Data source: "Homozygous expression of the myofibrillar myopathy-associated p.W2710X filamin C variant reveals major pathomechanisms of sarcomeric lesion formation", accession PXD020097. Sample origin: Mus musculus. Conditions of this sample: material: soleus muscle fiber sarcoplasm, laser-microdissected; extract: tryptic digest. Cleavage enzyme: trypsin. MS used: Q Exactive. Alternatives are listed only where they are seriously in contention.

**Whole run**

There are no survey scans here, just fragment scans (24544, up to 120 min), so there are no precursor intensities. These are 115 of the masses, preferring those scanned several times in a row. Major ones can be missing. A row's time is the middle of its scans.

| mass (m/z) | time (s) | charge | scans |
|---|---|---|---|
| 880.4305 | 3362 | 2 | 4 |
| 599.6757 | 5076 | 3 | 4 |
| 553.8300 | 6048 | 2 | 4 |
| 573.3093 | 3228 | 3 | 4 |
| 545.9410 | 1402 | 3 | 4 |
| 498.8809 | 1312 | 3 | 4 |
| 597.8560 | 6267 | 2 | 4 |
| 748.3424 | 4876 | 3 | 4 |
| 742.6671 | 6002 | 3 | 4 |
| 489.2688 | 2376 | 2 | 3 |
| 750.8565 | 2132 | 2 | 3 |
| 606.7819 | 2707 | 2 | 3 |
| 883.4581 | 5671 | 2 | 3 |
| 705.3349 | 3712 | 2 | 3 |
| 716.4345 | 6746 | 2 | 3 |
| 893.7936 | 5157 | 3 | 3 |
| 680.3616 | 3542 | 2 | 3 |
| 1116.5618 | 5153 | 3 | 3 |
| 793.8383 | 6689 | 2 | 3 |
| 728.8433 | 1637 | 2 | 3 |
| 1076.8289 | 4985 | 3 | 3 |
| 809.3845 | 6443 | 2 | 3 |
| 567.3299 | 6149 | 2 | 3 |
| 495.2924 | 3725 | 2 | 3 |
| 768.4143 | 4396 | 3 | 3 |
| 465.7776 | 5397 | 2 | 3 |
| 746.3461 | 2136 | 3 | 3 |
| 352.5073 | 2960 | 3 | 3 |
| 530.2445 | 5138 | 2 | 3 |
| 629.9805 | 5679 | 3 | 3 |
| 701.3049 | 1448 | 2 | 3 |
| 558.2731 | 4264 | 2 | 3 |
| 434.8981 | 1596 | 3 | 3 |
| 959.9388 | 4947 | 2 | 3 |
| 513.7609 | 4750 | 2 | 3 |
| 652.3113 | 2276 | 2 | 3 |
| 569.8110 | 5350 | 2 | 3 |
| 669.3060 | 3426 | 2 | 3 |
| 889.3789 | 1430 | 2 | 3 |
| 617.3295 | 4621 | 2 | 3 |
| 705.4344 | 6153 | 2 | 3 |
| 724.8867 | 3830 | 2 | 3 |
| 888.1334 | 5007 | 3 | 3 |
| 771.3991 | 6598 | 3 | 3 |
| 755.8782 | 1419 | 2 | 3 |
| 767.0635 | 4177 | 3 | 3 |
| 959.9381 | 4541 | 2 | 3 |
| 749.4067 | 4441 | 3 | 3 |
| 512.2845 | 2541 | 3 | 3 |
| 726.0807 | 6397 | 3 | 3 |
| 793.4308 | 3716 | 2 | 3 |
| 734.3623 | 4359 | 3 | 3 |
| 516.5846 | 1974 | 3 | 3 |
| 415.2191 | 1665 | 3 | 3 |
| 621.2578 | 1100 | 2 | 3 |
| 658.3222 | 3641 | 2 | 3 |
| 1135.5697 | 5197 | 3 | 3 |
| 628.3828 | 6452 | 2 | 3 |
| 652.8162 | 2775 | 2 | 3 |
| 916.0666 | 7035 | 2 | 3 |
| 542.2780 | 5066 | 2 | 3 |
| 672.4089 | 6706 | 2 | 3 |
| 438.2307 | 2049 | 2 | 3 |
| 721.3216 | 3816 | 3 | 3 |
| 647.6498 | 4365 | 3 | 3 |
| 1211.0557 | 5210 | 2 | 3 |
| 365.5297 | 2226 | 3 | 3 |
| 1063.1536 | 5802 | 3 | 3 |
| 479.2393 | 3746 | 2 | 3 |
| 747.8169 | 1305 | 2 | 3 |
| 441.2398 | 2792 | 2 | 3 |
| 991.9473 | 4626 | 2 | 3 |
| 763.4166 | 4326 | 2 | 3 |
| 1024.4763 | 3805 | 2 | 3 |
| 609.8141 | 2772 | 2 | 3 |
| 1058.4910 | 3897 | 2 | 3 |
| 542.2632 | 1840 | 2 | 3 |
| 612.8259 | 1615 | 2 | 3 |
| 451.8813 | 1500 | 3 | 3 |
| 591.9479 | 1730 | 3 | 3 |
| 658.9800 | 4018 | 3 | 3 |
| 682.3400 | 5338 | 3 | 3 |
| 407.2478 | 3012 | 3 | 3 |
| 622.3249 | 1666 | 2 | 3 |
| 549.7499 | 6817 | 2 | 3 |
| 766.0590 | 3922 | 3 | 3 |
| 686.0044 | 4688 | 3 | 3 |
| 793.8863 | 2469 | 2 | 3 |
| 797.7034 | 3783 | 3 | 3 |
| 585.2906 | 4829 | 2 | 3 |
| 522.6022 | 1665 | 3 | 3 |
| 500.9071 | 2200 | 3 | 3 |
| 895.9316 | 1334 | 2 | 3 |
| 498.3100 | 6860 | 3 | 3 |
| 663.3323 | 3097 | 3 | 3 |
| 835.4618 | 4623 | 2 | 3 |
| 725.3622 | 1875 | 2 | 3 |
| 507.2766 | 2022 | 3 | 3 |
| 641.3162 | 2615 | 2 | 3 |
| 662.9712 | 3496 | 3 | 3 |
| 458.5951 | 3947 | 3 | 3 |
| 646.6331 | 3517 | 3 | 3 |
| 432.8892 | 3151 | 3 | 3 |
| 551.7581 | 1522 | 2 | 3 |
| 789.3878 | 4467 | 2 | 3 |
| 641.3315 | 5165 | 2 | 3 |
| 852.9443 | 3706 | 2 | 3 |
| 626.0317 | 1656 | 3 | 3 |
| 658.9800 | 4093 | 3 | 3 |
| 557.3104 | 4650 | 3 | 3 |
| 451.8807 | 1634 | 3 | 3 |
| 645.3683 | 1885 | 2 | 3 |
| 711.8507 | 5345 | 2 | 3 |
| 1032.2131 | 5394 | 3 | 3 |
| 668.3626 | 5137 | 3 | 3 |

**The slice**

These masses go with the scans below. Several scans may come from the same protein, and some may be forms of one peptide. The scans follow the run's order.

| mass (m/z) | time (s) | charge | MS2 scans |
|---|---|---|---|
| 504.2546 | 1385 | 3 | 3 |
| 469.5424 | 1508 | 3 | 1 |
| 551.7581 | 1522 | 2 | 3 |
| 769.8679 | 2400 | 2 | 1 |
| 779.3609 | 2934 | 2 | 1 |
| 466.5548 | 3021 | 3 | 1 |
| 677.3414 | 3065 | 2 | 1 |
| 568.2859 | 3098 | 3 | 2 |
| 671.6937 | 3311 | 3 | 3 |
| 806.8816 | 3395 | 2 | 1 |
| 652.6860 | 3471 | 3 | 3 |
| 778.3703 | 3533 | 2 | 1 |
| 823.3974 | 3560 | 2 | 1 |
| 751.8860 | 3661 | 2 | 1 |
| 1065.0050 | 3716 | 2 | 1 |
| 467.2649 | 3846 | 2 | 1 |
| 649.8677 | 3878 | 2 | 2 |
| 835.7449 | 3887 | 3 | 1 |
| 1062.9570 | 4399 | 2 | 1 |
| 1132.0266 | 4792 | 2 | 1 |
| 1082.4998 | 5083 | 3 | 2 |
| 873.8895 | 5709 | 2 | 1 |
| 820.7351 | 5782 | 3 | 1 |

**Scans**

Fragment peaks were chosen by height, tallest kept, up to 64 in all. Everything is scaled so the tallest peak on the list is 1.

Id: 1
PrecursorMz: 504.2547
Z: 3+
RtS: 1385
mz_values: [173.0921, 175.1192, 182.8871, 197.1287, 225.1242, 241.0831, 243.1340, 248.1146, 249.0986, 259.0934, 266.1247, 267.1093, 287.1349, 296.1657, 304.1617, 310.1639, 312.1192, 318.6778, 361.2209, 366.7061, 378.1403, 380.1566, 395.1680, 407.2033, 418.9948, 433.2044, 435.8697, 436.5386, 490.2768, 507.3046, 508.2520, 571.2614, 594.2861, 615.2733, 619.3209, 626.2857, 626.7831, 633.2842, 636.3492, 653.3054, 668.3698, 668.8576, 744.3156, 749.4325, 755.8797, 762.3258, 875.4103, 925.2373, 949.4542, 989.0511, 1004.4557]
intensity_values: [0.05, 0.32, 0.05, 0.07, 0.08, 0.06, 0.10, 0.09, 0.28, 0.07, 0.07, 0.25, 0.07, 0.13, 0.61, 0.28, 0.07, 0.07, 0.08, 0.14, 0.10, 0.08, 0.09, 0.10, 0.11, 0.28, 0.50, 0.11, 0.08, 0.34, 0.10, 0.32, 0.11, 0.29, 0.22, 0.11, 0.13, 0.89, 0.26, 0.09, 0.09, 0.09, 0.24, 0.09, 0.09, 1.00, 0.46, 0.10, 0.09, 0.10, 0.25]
Identified fragments: 762.33 y6 | 633.28 y5 | 304.16 y2 | 875.41 y7 | 507.30 b4 | 175.12 y1 | 571.26 y9++ | 615.27 y5-H2O | 310.16 b5-NH3++ | 249.10 HE-H2O internal | 433.20 y3 | 636.35 b5 | 1004.46 y8 | 267.11 HE internal | 744.32 y6-H2O | 619.32 b5-NH3 | 366.71 b6-NH3++ | 626.78 y10-NH3++ | 626.29 y10-H2O++ | 243.13 EL internal | 508.25 IQHE internal | 755.88 precursor++ | 749.43 b6 | 395.17 QHE internal | 225.12 EL-H2O internal | 490.28 b4-NH3 | 259.09 EE internal | 318.68 b5++ | 266.12 QH internal | 287.13 y2-NH3 | 241.08 EE-H2O internal
Peptide call: KIQHELEEAEER, uncertain, 50% / KLQHELEEAEER, uncertain, 50%
From: Myosin-2 (Myh2, G3UW82) (or a close relative)

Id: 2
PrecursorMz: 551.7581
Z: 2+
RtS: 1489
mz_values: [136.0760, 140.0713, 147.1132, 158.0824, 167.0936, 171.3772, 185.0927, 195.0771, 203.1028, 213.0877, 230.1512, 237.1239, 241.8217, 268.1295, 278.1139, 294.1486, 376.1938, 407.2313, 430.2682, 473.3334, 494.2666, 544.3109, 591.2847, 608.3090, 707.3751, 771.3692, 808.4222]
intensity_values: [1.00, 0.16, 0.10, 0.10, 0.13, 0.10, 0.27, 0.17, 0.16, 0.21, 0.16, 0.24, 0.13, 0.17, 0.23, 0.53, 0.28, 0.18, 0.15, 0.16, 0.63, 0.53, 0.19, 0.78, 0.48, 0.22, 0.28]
Identified fragments: 136.08 immonium Y | 608.31 y5 | 494.27 y4 | 294.15 y2 | 544.31 y5-CH4SO | 707.38 y6-CH4SO | 808.42 y7-CH4SO | 278.11 YN internal | 771.37 y6 | 213.09 b2-H2O | 591.28 y5-NH3 | 407.23 y3 | 203.10 a2 | 230.15 y2-CH4SO | 430.27 y4-CH4SO | 147.11 y1
Peptide call: ETTYNSIM[Oxidation]K, secure, 99%
From: Actin, alpha skeletal muscle (Acta1, P68134) (or a close relative)

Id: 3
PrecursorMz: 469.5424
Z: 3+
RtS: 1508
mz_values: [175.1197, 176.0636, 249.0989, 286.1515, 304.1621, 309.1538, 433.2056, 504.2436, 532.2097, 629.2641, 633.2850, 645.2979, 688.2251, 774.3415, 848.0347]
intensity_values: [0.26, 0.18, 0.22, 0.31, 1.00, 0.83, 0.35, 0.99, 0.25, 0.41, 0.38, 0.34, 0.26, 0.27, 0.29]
Identified fragments: 304.16 y2 | 504.24 y4 | 633.29 y5 | 433.21 y3 | 645.30 b5 | 286.15 y2-H2O | 774.34 b6 | 175.12 y1 | 532.21 b4
Peptide call: IQHELEEAEER with an aluminium ion in place of three protons (+23.958 Da); the site is not settled, uncertain, 45% / LQHELEEAEER and an aluminium ion in place of three protons (+23.958 Da), position not fixed by the fragments, uncertain, 45%
From: Myosin-2 (Myh2, G3UW82) (or a close relative)

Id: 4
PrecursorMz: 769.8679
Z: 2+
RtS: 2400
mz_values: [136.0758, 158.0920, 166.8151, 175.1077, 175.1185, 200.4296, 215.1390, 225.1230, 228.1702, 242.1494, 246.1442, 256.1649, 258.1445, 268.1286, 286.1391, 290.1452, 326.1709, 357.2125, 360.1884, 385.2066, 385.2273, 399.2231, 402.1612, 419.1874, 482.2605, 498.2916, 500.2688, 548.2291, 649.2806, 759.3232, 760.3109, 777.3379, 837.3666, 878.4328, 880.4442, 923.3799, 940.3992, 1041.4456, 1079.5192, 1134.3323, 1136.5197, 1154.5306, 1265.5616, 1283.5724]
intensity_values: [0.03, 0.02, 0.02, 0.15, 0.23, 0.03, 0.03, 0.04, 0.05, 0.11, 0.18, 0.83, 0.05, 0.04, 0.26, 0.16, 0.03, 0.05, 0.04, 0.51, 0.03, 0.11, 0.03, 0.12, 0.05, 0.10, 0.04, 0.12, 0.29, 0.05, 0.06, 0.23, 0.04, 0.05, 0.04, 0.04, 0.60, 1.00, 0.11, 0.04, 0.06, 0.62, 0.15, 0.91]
Identified fragments: 1041.45 y8 | 1283.57 y10 | 256.16 b2 | 1154.53 y9 | 940.40 y7 | 385.21 b3 | 649.28 y5 | 286.14 K[Formyl]E internal | 175.12 y1 | 777.34 y6 | 290.15 y2 | 1265.56 y10-H2O | 419.19 y3 | 548.23 y4 | 399.22 K[Formyl]EL internal | 498.29 b4 | 760.31 y6-NH3 | 1136.52 y9-H2O | 357.21 a3 | 228.17 a2 | 759.32 y6-H2O | 258.14 K[Formyl]E-CO internal | 268.13 K[Formyl]E-H2O internal | 500.27 K[Formyl]ELT internal | 923.38 y7-NH3 | 402.16 y3-NH3 | 215.14 LT internal | 136.08 immonium Y | 158.09 y1-NH3
Peptide call: VK[Formyl]ELTYQTEEDR, probable, 85%
From: Myosin-2 (Myh2, G3UW82) (or a close relative)

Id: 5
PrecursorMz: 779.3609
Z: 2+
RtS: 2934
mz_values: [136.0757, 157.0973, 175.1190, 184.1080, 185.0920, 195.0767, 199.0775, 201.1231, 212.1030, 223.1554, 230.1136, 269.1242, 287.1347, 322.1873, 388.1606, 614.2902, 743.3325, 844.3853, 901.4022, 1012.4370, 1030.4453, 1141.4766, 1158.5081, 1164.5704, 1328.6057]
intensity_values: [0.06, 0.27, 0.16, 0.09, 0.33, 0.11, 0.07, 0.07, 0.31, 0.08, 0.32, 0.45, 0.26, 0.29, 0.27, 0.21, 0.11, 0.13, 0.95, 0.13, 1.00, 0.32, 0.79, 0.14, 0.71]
Identified fragments: 901.40 b8 | 1158.51 b10 | 269.12 TGQ-H2O internal | 1141.48 b10-NH3 | 287.13 TGQ internal | 175.12 y1 | 844.39 b7 | 1012.44 b9-NH3 | 743.33 b6
Peptide call: NRQTENTGQEHSR selected as M+1, favoured, 70%
From: Isoform 2 of TNF receptor-associated factor 6 (Traf6, P70196-2), if the peptide is right

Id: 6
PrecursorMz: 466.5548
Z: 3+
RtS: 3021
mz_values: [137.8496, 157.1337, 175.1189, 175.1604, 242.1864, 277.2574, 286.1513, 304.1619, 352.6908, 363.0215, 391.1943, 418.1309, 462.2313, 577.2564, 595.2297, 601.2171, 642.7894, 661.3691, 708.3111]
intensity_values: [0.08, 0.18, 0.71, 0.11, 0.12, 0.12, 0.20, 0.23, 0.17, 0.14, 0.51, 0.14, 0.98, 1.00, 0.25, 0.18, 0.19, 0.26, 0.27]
Identified fragments: 577.26 y5 | 462.23 y4 | 175.12 y1 | 391.19 y3 | 708.31 b6 | 595.23 b5 | 304.16 y2 | 286.15 y2-H2O | 642.79 y11++ | 157.13 a2
Peptide call: IAEQELLDASER and an aluminium ion in place of three protons (+23.958 Da), position not fixed by the fragments, probable, 90%
From: Myosin-2 (Myh2, G3UW82) (or a close relative)

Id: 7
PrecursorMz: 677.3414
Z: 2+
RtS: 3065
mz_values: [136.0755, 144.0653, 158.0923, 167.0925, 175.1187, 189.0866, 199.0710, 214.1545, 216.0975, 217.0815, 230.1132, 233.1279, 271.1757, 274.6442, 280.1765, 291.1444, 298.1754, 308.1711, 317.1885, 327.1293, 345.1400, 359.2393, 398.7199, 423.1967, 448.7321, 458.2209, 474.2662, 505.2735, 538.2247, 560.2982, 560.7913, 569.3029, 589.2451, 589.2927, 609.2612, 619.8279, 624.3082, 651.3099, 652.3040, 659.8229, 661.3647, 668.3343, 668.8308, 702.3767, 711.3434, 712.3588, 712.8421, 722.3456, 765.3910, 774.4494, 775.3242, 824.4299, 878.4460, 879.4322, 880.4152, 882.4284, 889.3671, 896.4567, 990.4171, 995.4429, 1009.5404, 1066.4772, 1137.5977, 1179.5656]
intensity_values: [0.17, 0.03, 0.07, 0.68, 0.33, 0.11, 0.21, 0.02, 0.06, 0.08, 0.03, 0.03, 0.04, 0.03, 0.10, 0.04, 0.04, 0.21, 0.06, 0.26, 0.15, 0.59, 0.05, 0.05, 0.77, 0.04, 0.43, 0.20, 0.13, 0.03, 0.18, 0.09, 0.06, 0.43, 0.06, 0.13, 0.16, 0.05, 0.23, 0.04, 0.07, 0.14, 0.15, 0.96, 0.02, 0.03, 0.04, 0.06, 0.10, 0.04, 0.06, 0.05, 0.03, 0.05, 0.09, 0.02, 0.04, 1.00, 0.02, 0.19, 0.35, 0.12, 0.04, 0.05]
Identified fragments: 896.46 y7 | 702.38 y6 | 448.73 y7++ | 359.24 y3 | 589.29 y5 | 474.27 y4 | 1009.54 y8 | 175.12 y1 | 327.13 b3-H2O | 652.30 b5 | 199.07 b2-H2O | 308.17 LH[Carbamidomethyl] internal | 505.27 y8++ | 995.44 b8 | 560.79 y9-NH3++ | 624.31 a5 | 345.14 b3 | 668.83 precursor-NH3++ | 668.33 precursor-H2O++ | 619.83 y10++ | 538.22 H[Carbamidomethyl]LDD internal | 1066.48 b9 | 189.09 a2 | 765.39 b6 | 280.18 LH[Carbamidomethyl]-CO internal | 569.30 y9++ | 880.42 b7 | 217.08 b2 | 158.09 y1-NH3 | 879.43 y7-NH3 | 423.20 H[Carbamidomethyl]LD internal | 1179.57 b10 | 1137.60 y9 | 458.22 b4 | 271.18 y2-NH3 | 230.11 TQ internal | 878.45 y7-H2O | 560.30 y9-H2O++
Peptide call: DTQLH[Carbamidomethyl]LDDALR, probable, 90%
From: Myosin-2 (Myh2, G3UW82) (or a close relative)

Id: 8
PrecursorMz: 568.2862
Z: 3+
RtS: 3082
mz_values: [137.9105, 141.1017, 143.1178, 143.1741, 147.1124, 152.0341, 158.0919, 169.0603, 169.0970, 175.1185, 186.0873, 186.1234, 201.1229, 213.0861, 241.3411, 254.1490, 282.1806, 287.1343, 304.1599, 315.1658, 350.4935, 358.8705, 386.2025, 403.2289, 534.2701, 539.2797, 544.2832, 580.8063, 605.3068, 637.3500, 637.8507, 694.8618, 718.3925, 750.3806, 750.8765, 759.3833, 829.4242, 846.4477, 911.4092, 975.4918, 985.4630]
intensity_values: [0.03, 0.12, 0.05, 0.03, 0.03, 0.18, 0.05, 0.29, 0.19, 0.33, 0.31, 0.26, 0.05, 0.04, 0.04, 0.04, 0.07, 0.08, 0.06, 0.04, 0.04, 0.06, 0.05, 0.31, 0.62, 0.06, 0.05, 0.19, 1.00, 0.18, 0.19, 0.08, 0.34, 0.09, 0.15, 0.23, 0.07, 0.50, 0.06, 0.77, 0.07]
Identified fragments: 605.31 y5 | 975.49 y8 | 534.27 y4 | 846.45 y7 | 718.39 y6 | 175.12 y1 | 403.23 y3 | 186.09 b2 | 169.06 b2-NH3 | 759.38 y12++ | 580.81 y9++ | 637.85 y10++ isotope | 637.35 y10++ | 750.88 y12-NH3++ | 750.38 y12-H2O++ | 694.86 y11++ | 287.13 a3 | 985.46 b8 | 829.42 y7-NH3 | 304.16 y2 | 386.20 y3-NH3 | 158.09 a2 | 315.17 K[Carbamidomethyl]E internal
Peptide call: GQEDLK[Carbamidomethyl]EQLAMVER, probable, 85%
From: Myosin-2 (Myh2, G3UW82) (or a close relative)

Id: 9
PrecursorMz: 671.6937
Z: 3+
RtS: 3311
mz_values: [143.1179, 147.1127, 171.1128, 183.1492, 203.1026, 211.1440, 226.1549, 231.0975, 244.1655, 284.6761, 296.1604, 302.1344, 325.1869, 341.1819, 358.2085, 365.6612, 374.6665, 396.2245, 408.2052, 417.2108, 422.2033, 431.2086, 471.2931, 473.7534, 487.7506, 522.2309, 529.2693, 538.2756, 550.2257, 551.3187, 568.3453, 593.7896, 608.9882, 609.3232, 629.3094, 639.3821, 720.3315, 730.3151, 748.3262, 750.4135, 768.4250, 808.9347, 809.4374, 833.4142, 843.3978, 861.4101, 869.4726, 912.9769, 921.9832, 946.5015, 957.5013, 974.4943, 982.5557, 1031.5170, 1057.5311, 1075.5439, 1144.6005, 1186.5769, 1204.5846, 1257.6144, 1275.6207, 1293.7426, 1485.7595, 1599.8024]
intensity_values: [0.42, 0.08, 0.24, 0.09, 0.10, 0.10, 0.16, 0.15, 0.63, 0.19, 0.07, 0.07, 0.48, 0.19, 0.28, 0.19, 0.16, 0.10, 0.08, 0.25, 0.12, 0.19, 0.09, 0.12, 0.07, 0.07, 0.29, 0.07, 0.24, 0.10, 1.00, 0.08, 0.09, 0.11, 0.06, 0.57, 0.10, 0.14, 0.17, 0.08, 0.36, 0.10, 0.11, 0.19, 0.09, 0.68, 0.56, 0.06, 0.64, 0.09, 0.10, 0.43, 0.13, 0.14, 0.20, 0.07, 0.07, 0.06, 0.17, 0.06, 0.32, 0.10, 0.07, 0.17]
Identified fragments: 568.35 y5 | 921.98 y16++ | 244.17 y2 | 639.38 y6 | 869.47 y8 | 325.19 PLN internal | 143.12 a2 | 768.43 y7 | 358.21 y3 | 550.23 PEEH[Carbamidomethyl] internal | 171.11 b2 | 341.18 y3-NH3 | 284.68 y5++ | 748.33 PEEH[Carbamidomethyl]PT internal | 226.15 y2-H2O | 231.10 TE internal | 1031.52 b9 | 982.56 y9 | 809.44 y14++ isotope | 551.32 y5-NH3 | 1293.74 y12 | 957.50 y17++ | 211.14 PL internal | 720.33 b6 | 808.93 y14++ | 203.10 TE-CO internal | 396.22 APLN internal | 471.29 y4 | 183.15 PL-CO internal | 147.11 y1 | 750.41 y7-H2O | 1144.60 b10 | 302.13 TEA internal | 522.23 EH[Carbamidomethyl]PT internal | 912.98 y16-H2O++
Peptide call: VAPEEH[Carbamidomethyl]PTLLTEAPLNPK, uncertain, 45% / VAPEE[Carbamidomethyl]HPTLLTEAPLNPK, outside chance, 10%
From: Actin, alpha skeletal muscle (Acta1, P68134) (or a close relative), if the peptide is right

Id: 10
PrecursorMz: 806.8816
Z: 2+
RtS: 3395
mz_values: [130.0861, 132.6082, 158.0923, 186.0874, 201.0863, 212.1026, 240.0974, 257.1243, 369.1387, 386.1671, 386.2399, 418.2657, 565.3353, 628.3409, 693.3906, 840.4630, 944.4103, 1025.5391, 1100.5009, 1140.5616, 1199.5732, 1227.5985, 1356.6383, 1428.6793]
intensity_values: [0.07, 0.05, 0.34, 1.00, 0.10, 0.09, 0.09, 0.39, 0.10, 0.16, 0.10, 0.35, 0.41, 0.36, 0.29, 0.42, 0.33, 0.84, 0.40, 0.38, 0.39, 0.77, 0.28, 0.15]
Identified fragments: 186.09 b2 | 1025.54 y9 | 1227.60 y11 | 840.46 y7 | 565.34 y5 | 257.12 b3 | 1140.56 y10 | 418.27 y4 | 158.09 a2 | 693.39 y6 | 1356.64 y12 | 386.17 b4 | 201.09 AE internal | 130.09 y1-NH3
Peptide call: [Carbamidomethyl]-AGAESDGQFQFTGIK, favoured, 70%
From: ATP synthase F(0) complex subunit k, mitochondrial (Atp5mk, Q78IK2), if the peptide is right

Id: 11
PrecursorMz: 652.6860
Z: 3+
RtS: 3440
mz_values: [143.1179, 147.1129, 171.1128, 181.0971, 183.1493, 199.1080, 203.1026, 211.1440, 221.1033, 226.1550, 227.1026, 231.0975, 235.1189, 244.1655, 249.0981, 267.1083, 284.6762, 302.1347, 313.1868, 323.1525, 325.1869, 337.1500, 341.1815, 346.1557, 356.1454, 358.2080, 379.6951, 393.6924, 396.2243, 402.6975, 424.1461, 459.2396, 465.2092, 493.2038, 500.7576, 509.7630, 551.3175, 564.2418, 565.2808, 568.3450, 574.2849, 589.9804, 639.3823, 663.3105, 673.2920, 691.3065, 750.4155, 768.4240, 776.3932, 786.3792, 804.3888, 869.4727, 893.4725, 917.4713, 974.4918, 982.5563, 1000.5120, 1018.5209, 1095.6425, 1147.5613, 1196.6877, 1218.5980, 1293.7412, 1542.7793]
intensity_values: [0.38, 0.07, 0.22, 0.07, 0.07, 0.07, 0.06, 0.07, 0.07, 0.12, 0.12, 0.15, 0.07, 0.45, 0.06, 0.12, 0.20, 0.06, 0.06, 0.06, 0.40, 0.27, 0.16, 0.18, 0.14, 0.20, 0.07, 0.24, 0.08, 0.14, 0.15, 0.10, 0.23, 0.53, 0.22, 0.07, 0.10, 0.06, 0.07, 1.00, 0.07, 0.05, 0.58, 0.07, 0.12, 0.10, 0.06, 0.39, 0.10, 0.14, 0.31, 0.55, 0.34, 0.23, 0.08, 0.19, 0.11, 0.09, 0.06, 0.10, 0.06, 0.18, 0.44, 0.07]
Identified fragments: 568.35 y5 | 639.38 y6 | 869.47 y8 | 493.20 PEEH internal | 244.17 y2 | 1293.74 y12 | 325.19 PLN internal | 768.42 y7 | 143.12 a2 | 893.47 y16++ | 465.21 EHPT internal | 171.11 b2 | 284.68 y5++ | 358.21 y3 | 982.56 y9 | 341.18 y3-NH3 | 231.10 TE internal | 356.15 PEE internal | 227.10 PE internal | 267.11 EH internal | 226.16 y2-H2O | 691.31 PEEHPT internal | 551.32 y5-NH3 | 974.49 b9 | 396.22 APLN internal | 211.14 PL internal | 663.31 b6 | 199.11 PT internal | 181.10 PT-H2O internal | 235.12 HP internal | 183.15 PL-CO internal | 147.11 y1 | 1095.64 y10 | 323.15 b6-H2O++ | 249.10 EH-H2O internal | 302.13 TEA internal | 750.42 y7-H2O | 203.10 TE-CO internal | 1196.69 y11
Peptide call: VAPEEHPTLLTEAPLNPK, secure, 99%
From: Actin, alpha skeletal muscle (Acta1, P68134) (or a close relative)

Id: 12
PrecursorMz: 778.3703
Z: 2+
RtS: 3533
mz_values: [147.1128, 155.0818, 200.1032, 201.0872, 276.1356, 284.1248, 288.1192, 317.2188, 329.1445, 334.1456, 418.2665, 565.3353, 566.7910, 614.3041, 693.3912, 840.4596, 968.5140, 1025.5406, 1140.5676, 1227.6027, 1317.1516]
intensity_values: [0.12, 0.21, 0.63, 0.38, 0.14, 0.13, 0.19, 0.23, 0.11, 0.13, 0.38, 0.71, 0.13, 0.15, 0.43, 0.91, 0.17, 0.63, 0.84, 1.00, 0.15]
Identified fragments: 1227.60 y11 | 840.46 y7 | 1140.57 y10 | 565.34 y5 | 200.10 b3 | 1025.54 y9 | 693.39 y6 | 418.27 y4 | 201.09 AE internal | 317.22 y3 | 288.12 AES internal | 968.51 y8 | 614.30 y11++ | 276.14 QF internal | 147.11 y1 | 329.14 b4
Peptide call: AGAESDGQFQFTGIK, secure, 99%
From: ATP synthase F(0) complex subunit k, mitochondrial (Atp5mk, Q78IK2)

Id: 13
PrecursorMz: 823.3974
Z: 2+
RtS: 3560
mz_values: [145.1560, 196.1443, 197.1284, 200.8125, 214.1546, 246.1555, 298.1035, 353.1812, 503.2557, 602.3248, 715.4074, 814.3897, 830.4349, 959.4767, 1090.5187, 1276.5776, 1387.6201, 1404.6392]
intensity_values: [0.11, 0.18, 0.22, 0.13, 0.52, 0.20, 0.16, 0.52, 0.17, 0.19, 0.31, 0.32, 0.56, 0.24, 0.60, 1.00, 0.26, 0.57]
Identified fragments: 1276.58 y11 | 1090.52 y9 | 1404.64 y12 | 830.43 y7 | 353.18 b3-NH3 | 214.15 a2 | 814.39 precursor-H2O++ | 715.41 y6 | 1387.62 y12-NH3 | 959.48 y8 | 246.16 y2 | 602.32 y5 | 503.26 y4
Peptide call: QIQGEMEDIVQEAR, secure, 99%
From: Myosin-2 (Myh2, G3UW82) (or a close relative)

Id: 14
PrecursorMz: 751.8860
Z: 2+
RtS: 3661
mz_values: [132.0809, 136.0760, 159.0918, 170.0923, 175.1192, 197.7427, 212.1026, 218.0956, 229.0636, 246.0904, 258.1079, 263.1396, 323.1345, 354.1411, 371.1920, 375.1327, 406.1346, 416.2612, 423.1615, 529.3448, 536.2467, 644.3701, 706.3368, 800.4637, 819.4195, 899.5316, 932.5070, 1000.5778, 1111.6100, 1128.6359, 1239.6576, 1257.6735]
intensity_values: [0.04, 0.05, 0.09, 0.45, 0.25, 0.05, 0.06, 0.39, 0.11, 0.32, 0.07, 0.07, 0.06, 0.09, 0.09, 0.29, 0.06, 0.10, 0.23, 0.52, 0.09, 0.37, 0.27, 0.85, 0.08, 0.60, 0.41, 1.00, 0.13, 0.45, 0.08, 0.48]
Identified fragments: 1000.58 y8 | 800.46 y6 | 899.53 y7 | 529.34 y4 | 1257.67 y10 | 1128.64 y9 | 218.10 a2 | 644.37 y5 | 246.09 b2 | 375.13 b3 | 175.12 y1 | 1111.61 y9-NH3 | 229.06 b2-NH3 | 416.26 y3 | 371.19 VK[Formyl]D internal | 1239.66 y10-H2O | 258.11 EQ internal
Peptide call: NMEQTVK[Formyl]DLQLR, probable, 90%
From: Myosin-2 (Myh2, G3UW82)

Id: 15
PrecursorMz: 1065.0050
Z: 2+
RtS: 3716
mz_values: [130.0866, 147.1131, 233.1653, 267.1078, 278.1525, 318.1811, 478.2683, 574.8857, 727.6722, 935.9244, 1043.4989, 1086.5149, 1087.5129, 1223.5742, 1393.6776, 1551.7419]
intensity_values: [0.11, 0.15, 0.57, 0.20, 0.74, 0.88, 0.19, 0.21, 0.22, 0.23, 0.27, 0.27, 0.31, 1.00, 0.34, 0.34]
Identified fragments: 1223.57 y10 | 318.18 b3 | 278.15 y2 | 233.17 a2 | 1393.68 y12 | 1551.74 y14 | 1087.51 y9 isotope | 1086.51 y9 | 1043.50 b10 | 267.11 HE internal | 478.27 y4 | 147.11 y1 | 130.09 y1-NH3
Peptide call: FIGMESAGIHETTYNSIMK, probable, 90%
From: Actin, alpha skeletal muscle (Acta1, P68134) (or a close relative)

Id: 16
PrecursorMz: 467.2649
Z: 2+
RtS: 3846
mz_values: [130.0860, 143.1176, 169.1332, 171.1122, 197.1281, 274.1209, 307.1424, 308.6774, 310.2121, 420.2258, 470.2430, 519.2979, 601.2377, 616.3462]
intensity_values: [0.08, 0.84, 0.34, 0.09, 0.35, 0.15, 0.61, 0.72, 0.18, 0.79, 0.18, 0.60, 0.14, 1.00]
Identified fragments: 616.35 y5 | 143.12 a2 | 420.23 y3 | 308.68 y5++ | 307.14 y2 | 519.30 y4 | 197.13 PV internal | 169.13 PV-CO internal | 310.21 PVL internal | 470.24 PVLC[Carbamidomethyl] internal | 274.12 LC[Carbamidomethyl] internal | 171.11 b2 | 130.09 y1-NH3
Peptide call: GIFPVLC[Carbamidomethyl]K, secure, 99%
From: Pyruvate kinase PKM (Pkm, P52480)

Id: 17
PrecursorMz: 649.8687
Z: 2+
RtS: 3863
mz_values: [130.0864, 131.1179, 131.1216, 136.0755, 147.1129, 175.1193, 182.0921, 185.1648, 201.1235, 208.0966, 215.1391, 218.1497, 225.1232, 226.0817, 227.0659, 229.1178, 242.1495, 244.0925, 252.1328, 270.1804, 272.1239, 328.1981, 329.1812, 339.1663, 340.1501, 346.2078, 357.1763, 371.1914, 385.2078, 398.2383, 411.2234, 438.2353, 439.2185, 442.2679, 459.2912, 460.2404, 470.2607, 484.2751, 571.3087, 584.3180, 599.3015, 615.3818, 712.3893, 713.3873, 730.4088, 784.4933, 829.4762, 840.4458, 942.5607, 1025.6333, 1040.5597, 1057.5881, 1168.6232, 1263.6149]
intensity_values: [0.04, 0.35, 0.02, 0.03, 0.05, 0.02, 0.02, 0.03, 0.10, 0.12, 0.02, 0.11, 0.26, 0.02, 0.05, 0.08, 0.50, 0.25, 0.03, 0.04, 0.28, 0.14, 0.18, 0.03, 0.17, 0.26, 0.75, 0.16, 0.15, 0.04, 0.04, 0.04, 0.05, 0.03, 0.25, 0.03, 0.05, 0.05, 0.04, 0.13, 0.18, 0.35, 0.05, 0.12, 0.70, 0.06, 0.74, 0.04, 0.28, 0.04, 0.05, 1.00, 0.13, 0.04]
Identified fragments: 1057.59 y9 | 357.18 b3 | 829.48 y7 | 730.41 y6 | 242.15 b2 | 615.38 y5 | 942.56 y8 | 272.12 DK[Formyl] internal | 346.21 y3 | 225.12 b2-NH3 | 244.09 QD internal | 459.29 y4 | 329.18 a3 | 340.15 b3-NH3 | 371.19 VDK[Formyl] internal | 385.21 DK[Formyl]L internal | 328.20 y3-H2O | 584.32 y10-H2O++ | 1168.62 y10-NH3 | 713.39 y6-NH3 | 218.15 y2 | 201.12 y2-NH3 | 229.12 DL internal | 484.28 LVDK[Formyl] internal | 470.26 b4 | 1040.56 y9-NH3 | 147.11 y1 | 840.45 b7 | 398.24 K[Formyl]LQ internal | 270.18 K[Formyl]L internal | 130.09 y1-NH3 | 442.27 y4-NH3 | 339.17 b3-H2O
Peptide call: LQDLVDK[Formyl]LQAK, probable, 90%
From: Myosin-2 (Myh2, G3UW82) (or a close relative)

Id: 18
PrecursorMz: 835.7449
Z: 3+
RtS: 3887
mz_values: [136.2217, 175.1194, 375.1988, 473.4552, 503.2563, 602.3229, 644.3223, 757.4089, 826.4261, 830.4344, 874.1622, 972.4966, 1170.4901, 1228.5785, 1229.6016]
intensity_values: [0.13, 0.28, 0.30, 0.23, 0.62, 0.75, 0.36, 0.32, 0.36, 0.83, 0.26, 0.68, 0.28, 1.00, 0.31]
Identified fragments: 1228.58 y11-CH4SO | 830.43 y7 | 602.32 y5 | 972.50 b8 | 503.26 y4 | 644.32 b5 | 826.43 b7-H2O | 757.41 b6 | 375.20 y3 | 175.12 y1
Peptide call: [Carbamidomethyl]-KLETDISQIQGEM[Oxidation]EDIVQEAR, outside chance, 35%
From: Myosin-2 (Myh2, G3UW82) (or a close relative), if the peptide is right

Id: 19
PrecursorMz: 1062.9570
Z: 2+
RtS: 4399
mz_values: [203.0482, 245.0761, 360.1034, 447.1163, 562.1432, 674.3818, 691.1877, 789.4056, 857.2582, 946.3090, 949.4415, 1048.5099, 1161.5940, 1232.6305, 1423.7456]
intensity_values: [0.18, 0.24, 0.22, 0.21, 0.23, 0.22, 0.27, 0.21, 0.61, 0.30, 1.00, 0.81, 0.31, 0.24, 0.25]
Identified fragments: 949.44 y9 | 1048.51 y10 | 1161.59 y11 | 946.31 b8-H2O | 691.19 b5 | 245.08 DE internal | 1232.63 y12 | 562.14 b4 | 674.38 y7 | 360.10 DED internal | 789.41 y8 | 447.12 b3 | 203.05 b1
Peptide call: [Acetyl]-C[Carbamidomethyl]DEDETTALVC[Carbamidomethyl]DNGSGLVK, secure, 99%
From: Actin, alpha skeletal muscle (Acta1, P68134)

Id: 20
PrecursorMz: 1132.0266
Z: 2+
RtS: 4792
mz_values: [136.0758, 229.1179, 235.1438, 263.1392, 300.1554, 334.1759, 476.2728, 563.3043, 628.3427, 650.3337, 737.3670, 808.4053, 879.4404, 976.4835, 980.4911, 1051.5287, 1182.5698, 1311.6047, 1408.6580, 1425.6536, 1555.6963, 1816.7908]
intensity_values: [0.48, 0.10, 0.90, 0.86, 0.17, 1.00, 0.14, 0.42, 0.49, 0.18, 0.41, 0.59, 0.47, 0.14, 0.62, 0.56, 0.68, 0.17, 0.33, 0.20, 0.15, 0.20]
Identified fragments: 334.18 b3 | 235.14 a2 | 263.14 b2 | 1182.57 y12 | 980.49 y10 | 808.41 y8 | 1051.53 y11 | 136.08 immonium Y | 879.44 y9 | 563.30 y5 | 737.37 y7 | 1816.79 y17 | 1425.65 y14 | 650.33 y6 | 300.16 ALD internal | 1311.60 y13 | 476.27 y4 | 229.12 LD internal
Peptide call: YVALDFENEMATAASSSSLEK, secure, 99%
From: Actin, alpha skeletal muscle (Acta1, P68134) (or a close relative)

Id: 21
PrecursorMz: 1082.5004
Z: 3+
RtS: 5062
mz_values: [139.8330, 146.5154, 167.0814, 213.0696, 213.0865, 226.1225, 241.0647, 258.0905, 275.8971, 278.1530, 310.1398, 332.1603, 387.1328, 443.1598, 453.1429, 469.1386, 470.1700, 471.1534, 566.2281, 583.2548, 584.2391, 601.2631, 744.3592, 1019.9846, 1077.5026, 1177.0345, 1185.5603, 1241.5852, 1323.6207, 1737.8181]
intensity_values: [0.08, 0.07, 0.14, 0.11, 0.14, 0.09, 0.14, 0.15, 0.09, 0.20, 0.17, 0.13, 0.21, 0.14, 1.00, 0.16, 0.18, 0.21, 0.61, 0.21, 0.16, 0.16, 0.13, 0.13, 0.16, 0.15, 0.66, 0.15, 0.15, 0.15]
Identified fragments: 1185.56 y21++ | 583.25 b5-H2O | 387.13 b3 | 278.15 y2 | 470.17 b4-H2O | 601.26 b5 | 1737.82 y15 | 258.09 b2 | 1177.03 y21-NH3++ | 1019.98 y18++ | 332.16 PSF internal
Peptide call: C[Carbamidomethyl]PETLFQPSFIGMESAGIH[Carbamidomethyl]ETTYNSIMK, outside chance, 25% / C[Carbamidomethyl]PETLFQPSFIGMESAGIHE[Carbamidomethyl]TTYNSIMK, outside chance, 5% / C[Carbamidomethyl]PETLFQPSFIGME[Carbamidomethyl]SAGIHETTYNSIMK, outside chance, 5%
From: Actin, alpha skeletal muscle (Acta1, P68134) (or a close relative), if the peptide is right

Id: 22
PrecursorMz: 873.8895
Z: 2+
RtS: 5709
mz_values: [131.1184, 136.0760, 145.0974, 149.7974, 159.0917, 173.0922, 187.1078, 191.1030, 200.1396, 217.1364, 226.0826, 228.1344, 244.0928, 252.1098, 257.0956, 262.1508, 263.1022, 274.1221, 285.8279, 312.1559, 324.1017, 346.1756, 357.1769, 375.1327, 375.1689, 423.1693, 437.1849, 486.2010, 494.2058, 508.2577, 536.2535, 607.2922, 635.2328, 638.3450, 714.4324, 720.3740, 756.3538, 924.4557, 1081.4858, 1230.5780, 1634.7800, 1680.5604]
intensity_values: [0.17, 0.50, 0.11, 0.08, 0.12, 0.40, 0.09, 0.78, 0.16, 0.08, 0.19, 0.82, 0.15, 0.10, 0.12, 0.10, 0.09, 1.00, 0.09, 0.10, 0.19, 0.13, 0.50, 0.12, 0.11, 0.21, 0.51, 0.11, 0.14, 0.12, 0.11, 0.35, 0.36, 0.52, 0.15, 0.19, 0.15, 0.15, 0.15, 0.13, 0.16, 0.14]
Identified fragments: 274.12 b2 | 191.10 y2 | 437.18 b3 | 136.08 immonium Y | 173.09 y2-H2O | 607.29 b5 | 423.17 C[Carbamidomethyl]YV internal | 720.37 b6 | 494.21 C[Carbamidomethyl]YVA internal | 375.13 NEM internal | 508.26 a4 | 536.25 b4 | 375.17 y4-H2O
Peptide call: LC[Carbamidomethyl]YVALDFENEMATA, probable, 90%
From: Actin, alpha skeletal muscle (Acta1, P68134) (or a close relative)

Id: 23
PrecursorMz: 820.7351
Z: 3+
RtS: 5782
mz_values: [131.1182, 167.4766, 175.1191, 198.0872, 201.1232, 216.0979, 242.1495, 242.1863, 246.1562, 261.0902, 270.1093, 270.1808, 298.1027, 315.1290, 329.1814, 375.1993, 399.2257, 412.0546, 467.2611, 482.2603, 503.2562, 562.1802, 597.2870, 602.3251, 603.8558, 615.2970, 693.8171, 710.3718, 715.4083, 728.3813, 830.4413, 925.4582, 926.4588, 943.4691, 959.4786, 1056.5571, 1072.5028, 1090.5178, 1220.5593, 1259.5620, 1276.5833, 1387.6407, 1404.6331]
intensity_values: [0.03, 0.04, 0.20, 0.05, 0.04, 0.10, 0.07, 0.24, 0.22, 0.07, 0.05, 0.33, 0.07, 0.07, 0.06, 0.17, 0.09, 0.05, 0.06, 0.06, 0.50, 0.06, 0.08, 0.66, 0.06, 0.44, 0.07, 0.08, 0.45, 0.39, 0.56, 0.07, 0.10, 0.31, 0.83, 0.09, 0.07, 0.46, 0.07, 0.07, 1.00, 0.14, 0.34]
Against scan 13, the neutral mass is about 814.40 Da heavier. The peaks in common include scan 13's y4, y5, y6, y7, y8, y9, y11 and y12.
Identified fragments: 1276.58 y11 | 959.48 y8 | 602.33 y5 | 830.44 y7 | 503.26 y4 | 1090.52 y9 | 715.41 y6 | 615.30 b5 | 728.38 b6 | 1404.63 y12 | 270.18 b2 | 943.47 b8 | 242.19 a2 | 246.16 y2 | 175.12 y1 | 375.20 y3 | 216.10 SQ internal | 1056.56 b9 | 399.23 b3 | 597.29 b5-H2O | 710.37 b6-H2O | 925.46 b8-H2O | 1259.56 y11-NH3 | 1072.50 y9-H2O | 261.09 EM internal | 242.15 QI internal | 315.13 QGE internal | 693.82 y12-H2O++ | 482.26 b4-H2O | 329.18 ISQ internal | 198.09 SQ-H2O internal | 201.12 IS internal
Peptide call: K[Formyl]LETDISQIQGEMEDIVQEAR, uncertain, 50% / [Formyl]-KLETDISQIQGEMEDIVQEAR, uncertain, 40%
From: Myosin-2 (Myh2, G3UW82) (or a close relative)

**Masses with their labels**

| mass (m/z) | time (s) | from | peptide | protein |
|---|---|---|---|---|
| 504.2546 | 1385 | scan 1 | KIQHELEEAEER (I or L uncertain) | Myh2 (or a close relative) |
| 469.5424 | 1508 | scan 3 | IQHELEEAEER, carrying an aluminium ion in place of three protons (+23.958 Da) at an undetermined site (I or L uncertain) | Myh2 (or a close relative) |
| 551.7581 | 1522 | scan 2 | ETTYNSIM[Oxidation]K | Acta1 (or a close relative) |
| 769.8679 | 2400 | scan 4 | VK[Formyl]ELTYQTEEDR | Myh2 (or a close relative) |
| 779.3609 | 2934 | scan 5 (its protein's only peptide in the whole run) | NRQTENTGQEHSR selected as M+1 (uncertain) | Traf6, if the peptide is right (rests on one peptide) |
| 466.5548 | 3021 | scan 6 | IAEQELLDASER with an aluminium ion in place of three protons (+23.958 Da); the site is not settled | Myh2 (or a close relative) |
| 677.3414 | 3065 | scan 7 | DTQLH[Carbamidomethyl]LDDALR | Myh2 (or a close relative) |
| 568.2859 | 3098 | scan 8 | GQEDLK[Carbamidomethyl]EQLAMVER | Myh2 (or a close relative) |
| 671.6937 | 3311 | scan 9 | VAPEEH[Carbamidomethyl]PTLLTEAPLNPK (only a guess) | Acta1 (or a close relative), if the peptide is right |
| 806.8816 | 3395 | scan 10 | [Carbamidomethyl]-AGAESDGQFQFTGIK (uncertain) | Atp5mk, if the peptide is right |
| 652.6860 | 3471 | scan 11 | VAPEEHPTLLTEAPLNPK | Acta1 (or a close relative) |
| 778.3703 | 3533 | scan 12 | AGAESDGQFQFTGIK | Atp5mk |
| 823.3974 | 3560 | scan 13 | QIQGEMEDIVQEAR | Myh2 (or a close relative) |
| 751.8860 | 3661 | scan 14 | NMEQTVK[Formyl]DLQLR | Myh2 |
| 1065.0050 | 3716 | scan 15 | FIGMESAGIHETTYNSIMK | Acta1 (or a close relative) |
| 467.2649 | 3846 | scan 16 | GIFPVLC[Carbamidomethyl]K | Pkm |
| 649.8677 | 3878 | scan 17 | LQDLVDK[Formyl]LQAK | Myh2 (or a close relative) |
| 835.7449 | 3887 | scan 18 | [Carbamidomethyl]-KLETDISQIQGEM[Oxidation]EDIVQEAR (only a guess) | Myh2 (or a close relative), if the peptide is right |
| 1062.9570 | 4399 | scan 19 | [Acetyl]-C[Carbamidomethyl]DEDETTALVC[Carbamidomethyl]DNGSGLVK | Acta1 |
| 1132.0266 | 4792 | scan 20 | YVALDFENEMATAASSSSLEK | Acta1 (or a close relative) |
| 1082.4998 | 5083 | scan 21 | C[Carbamidomethyl]PETLFQPSFIGMESAGIH[Carbamidomethyl]ETTYNSIMK (only a guess) | Acta1 (or a close relative), if the peptide is right |
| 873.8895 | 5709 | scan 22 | LC[Carbamidomethyl]YVALDFENEMATA | Acta1 (or a close relative) |
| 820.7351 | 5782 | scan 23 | K[Formyl]LETDISQIQGEMEDIVQEAR (site uncertain) | Myh2 (or a close relative) |

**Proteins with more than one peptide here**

- Scans 1, 3, 4, 6, 7, 8, 13, 14, 17 and 23: 10 peptides of Myosin-2 (Myh2, G3UW82). These scans cover residues 1659-1683, 1708-1719, 1736-1756, 1792-1803, 1854-1865, 1871-1881 and 1905-1916 of its 1942 residues. 9 of the peptides could also come from a close relative. Scan 18 may belong here too.
- Scans 2, 11, 15, 19, 20 and 22: 6 peptides of Actin, alpha skeletal muscle (Acta1, P68134). These scans cover residues 2-20, 98-115, 218-240 and 268-286 of its 377 residues. 5 of the peptides could also come from a close relative. Scans 9 and 21 may belong here too.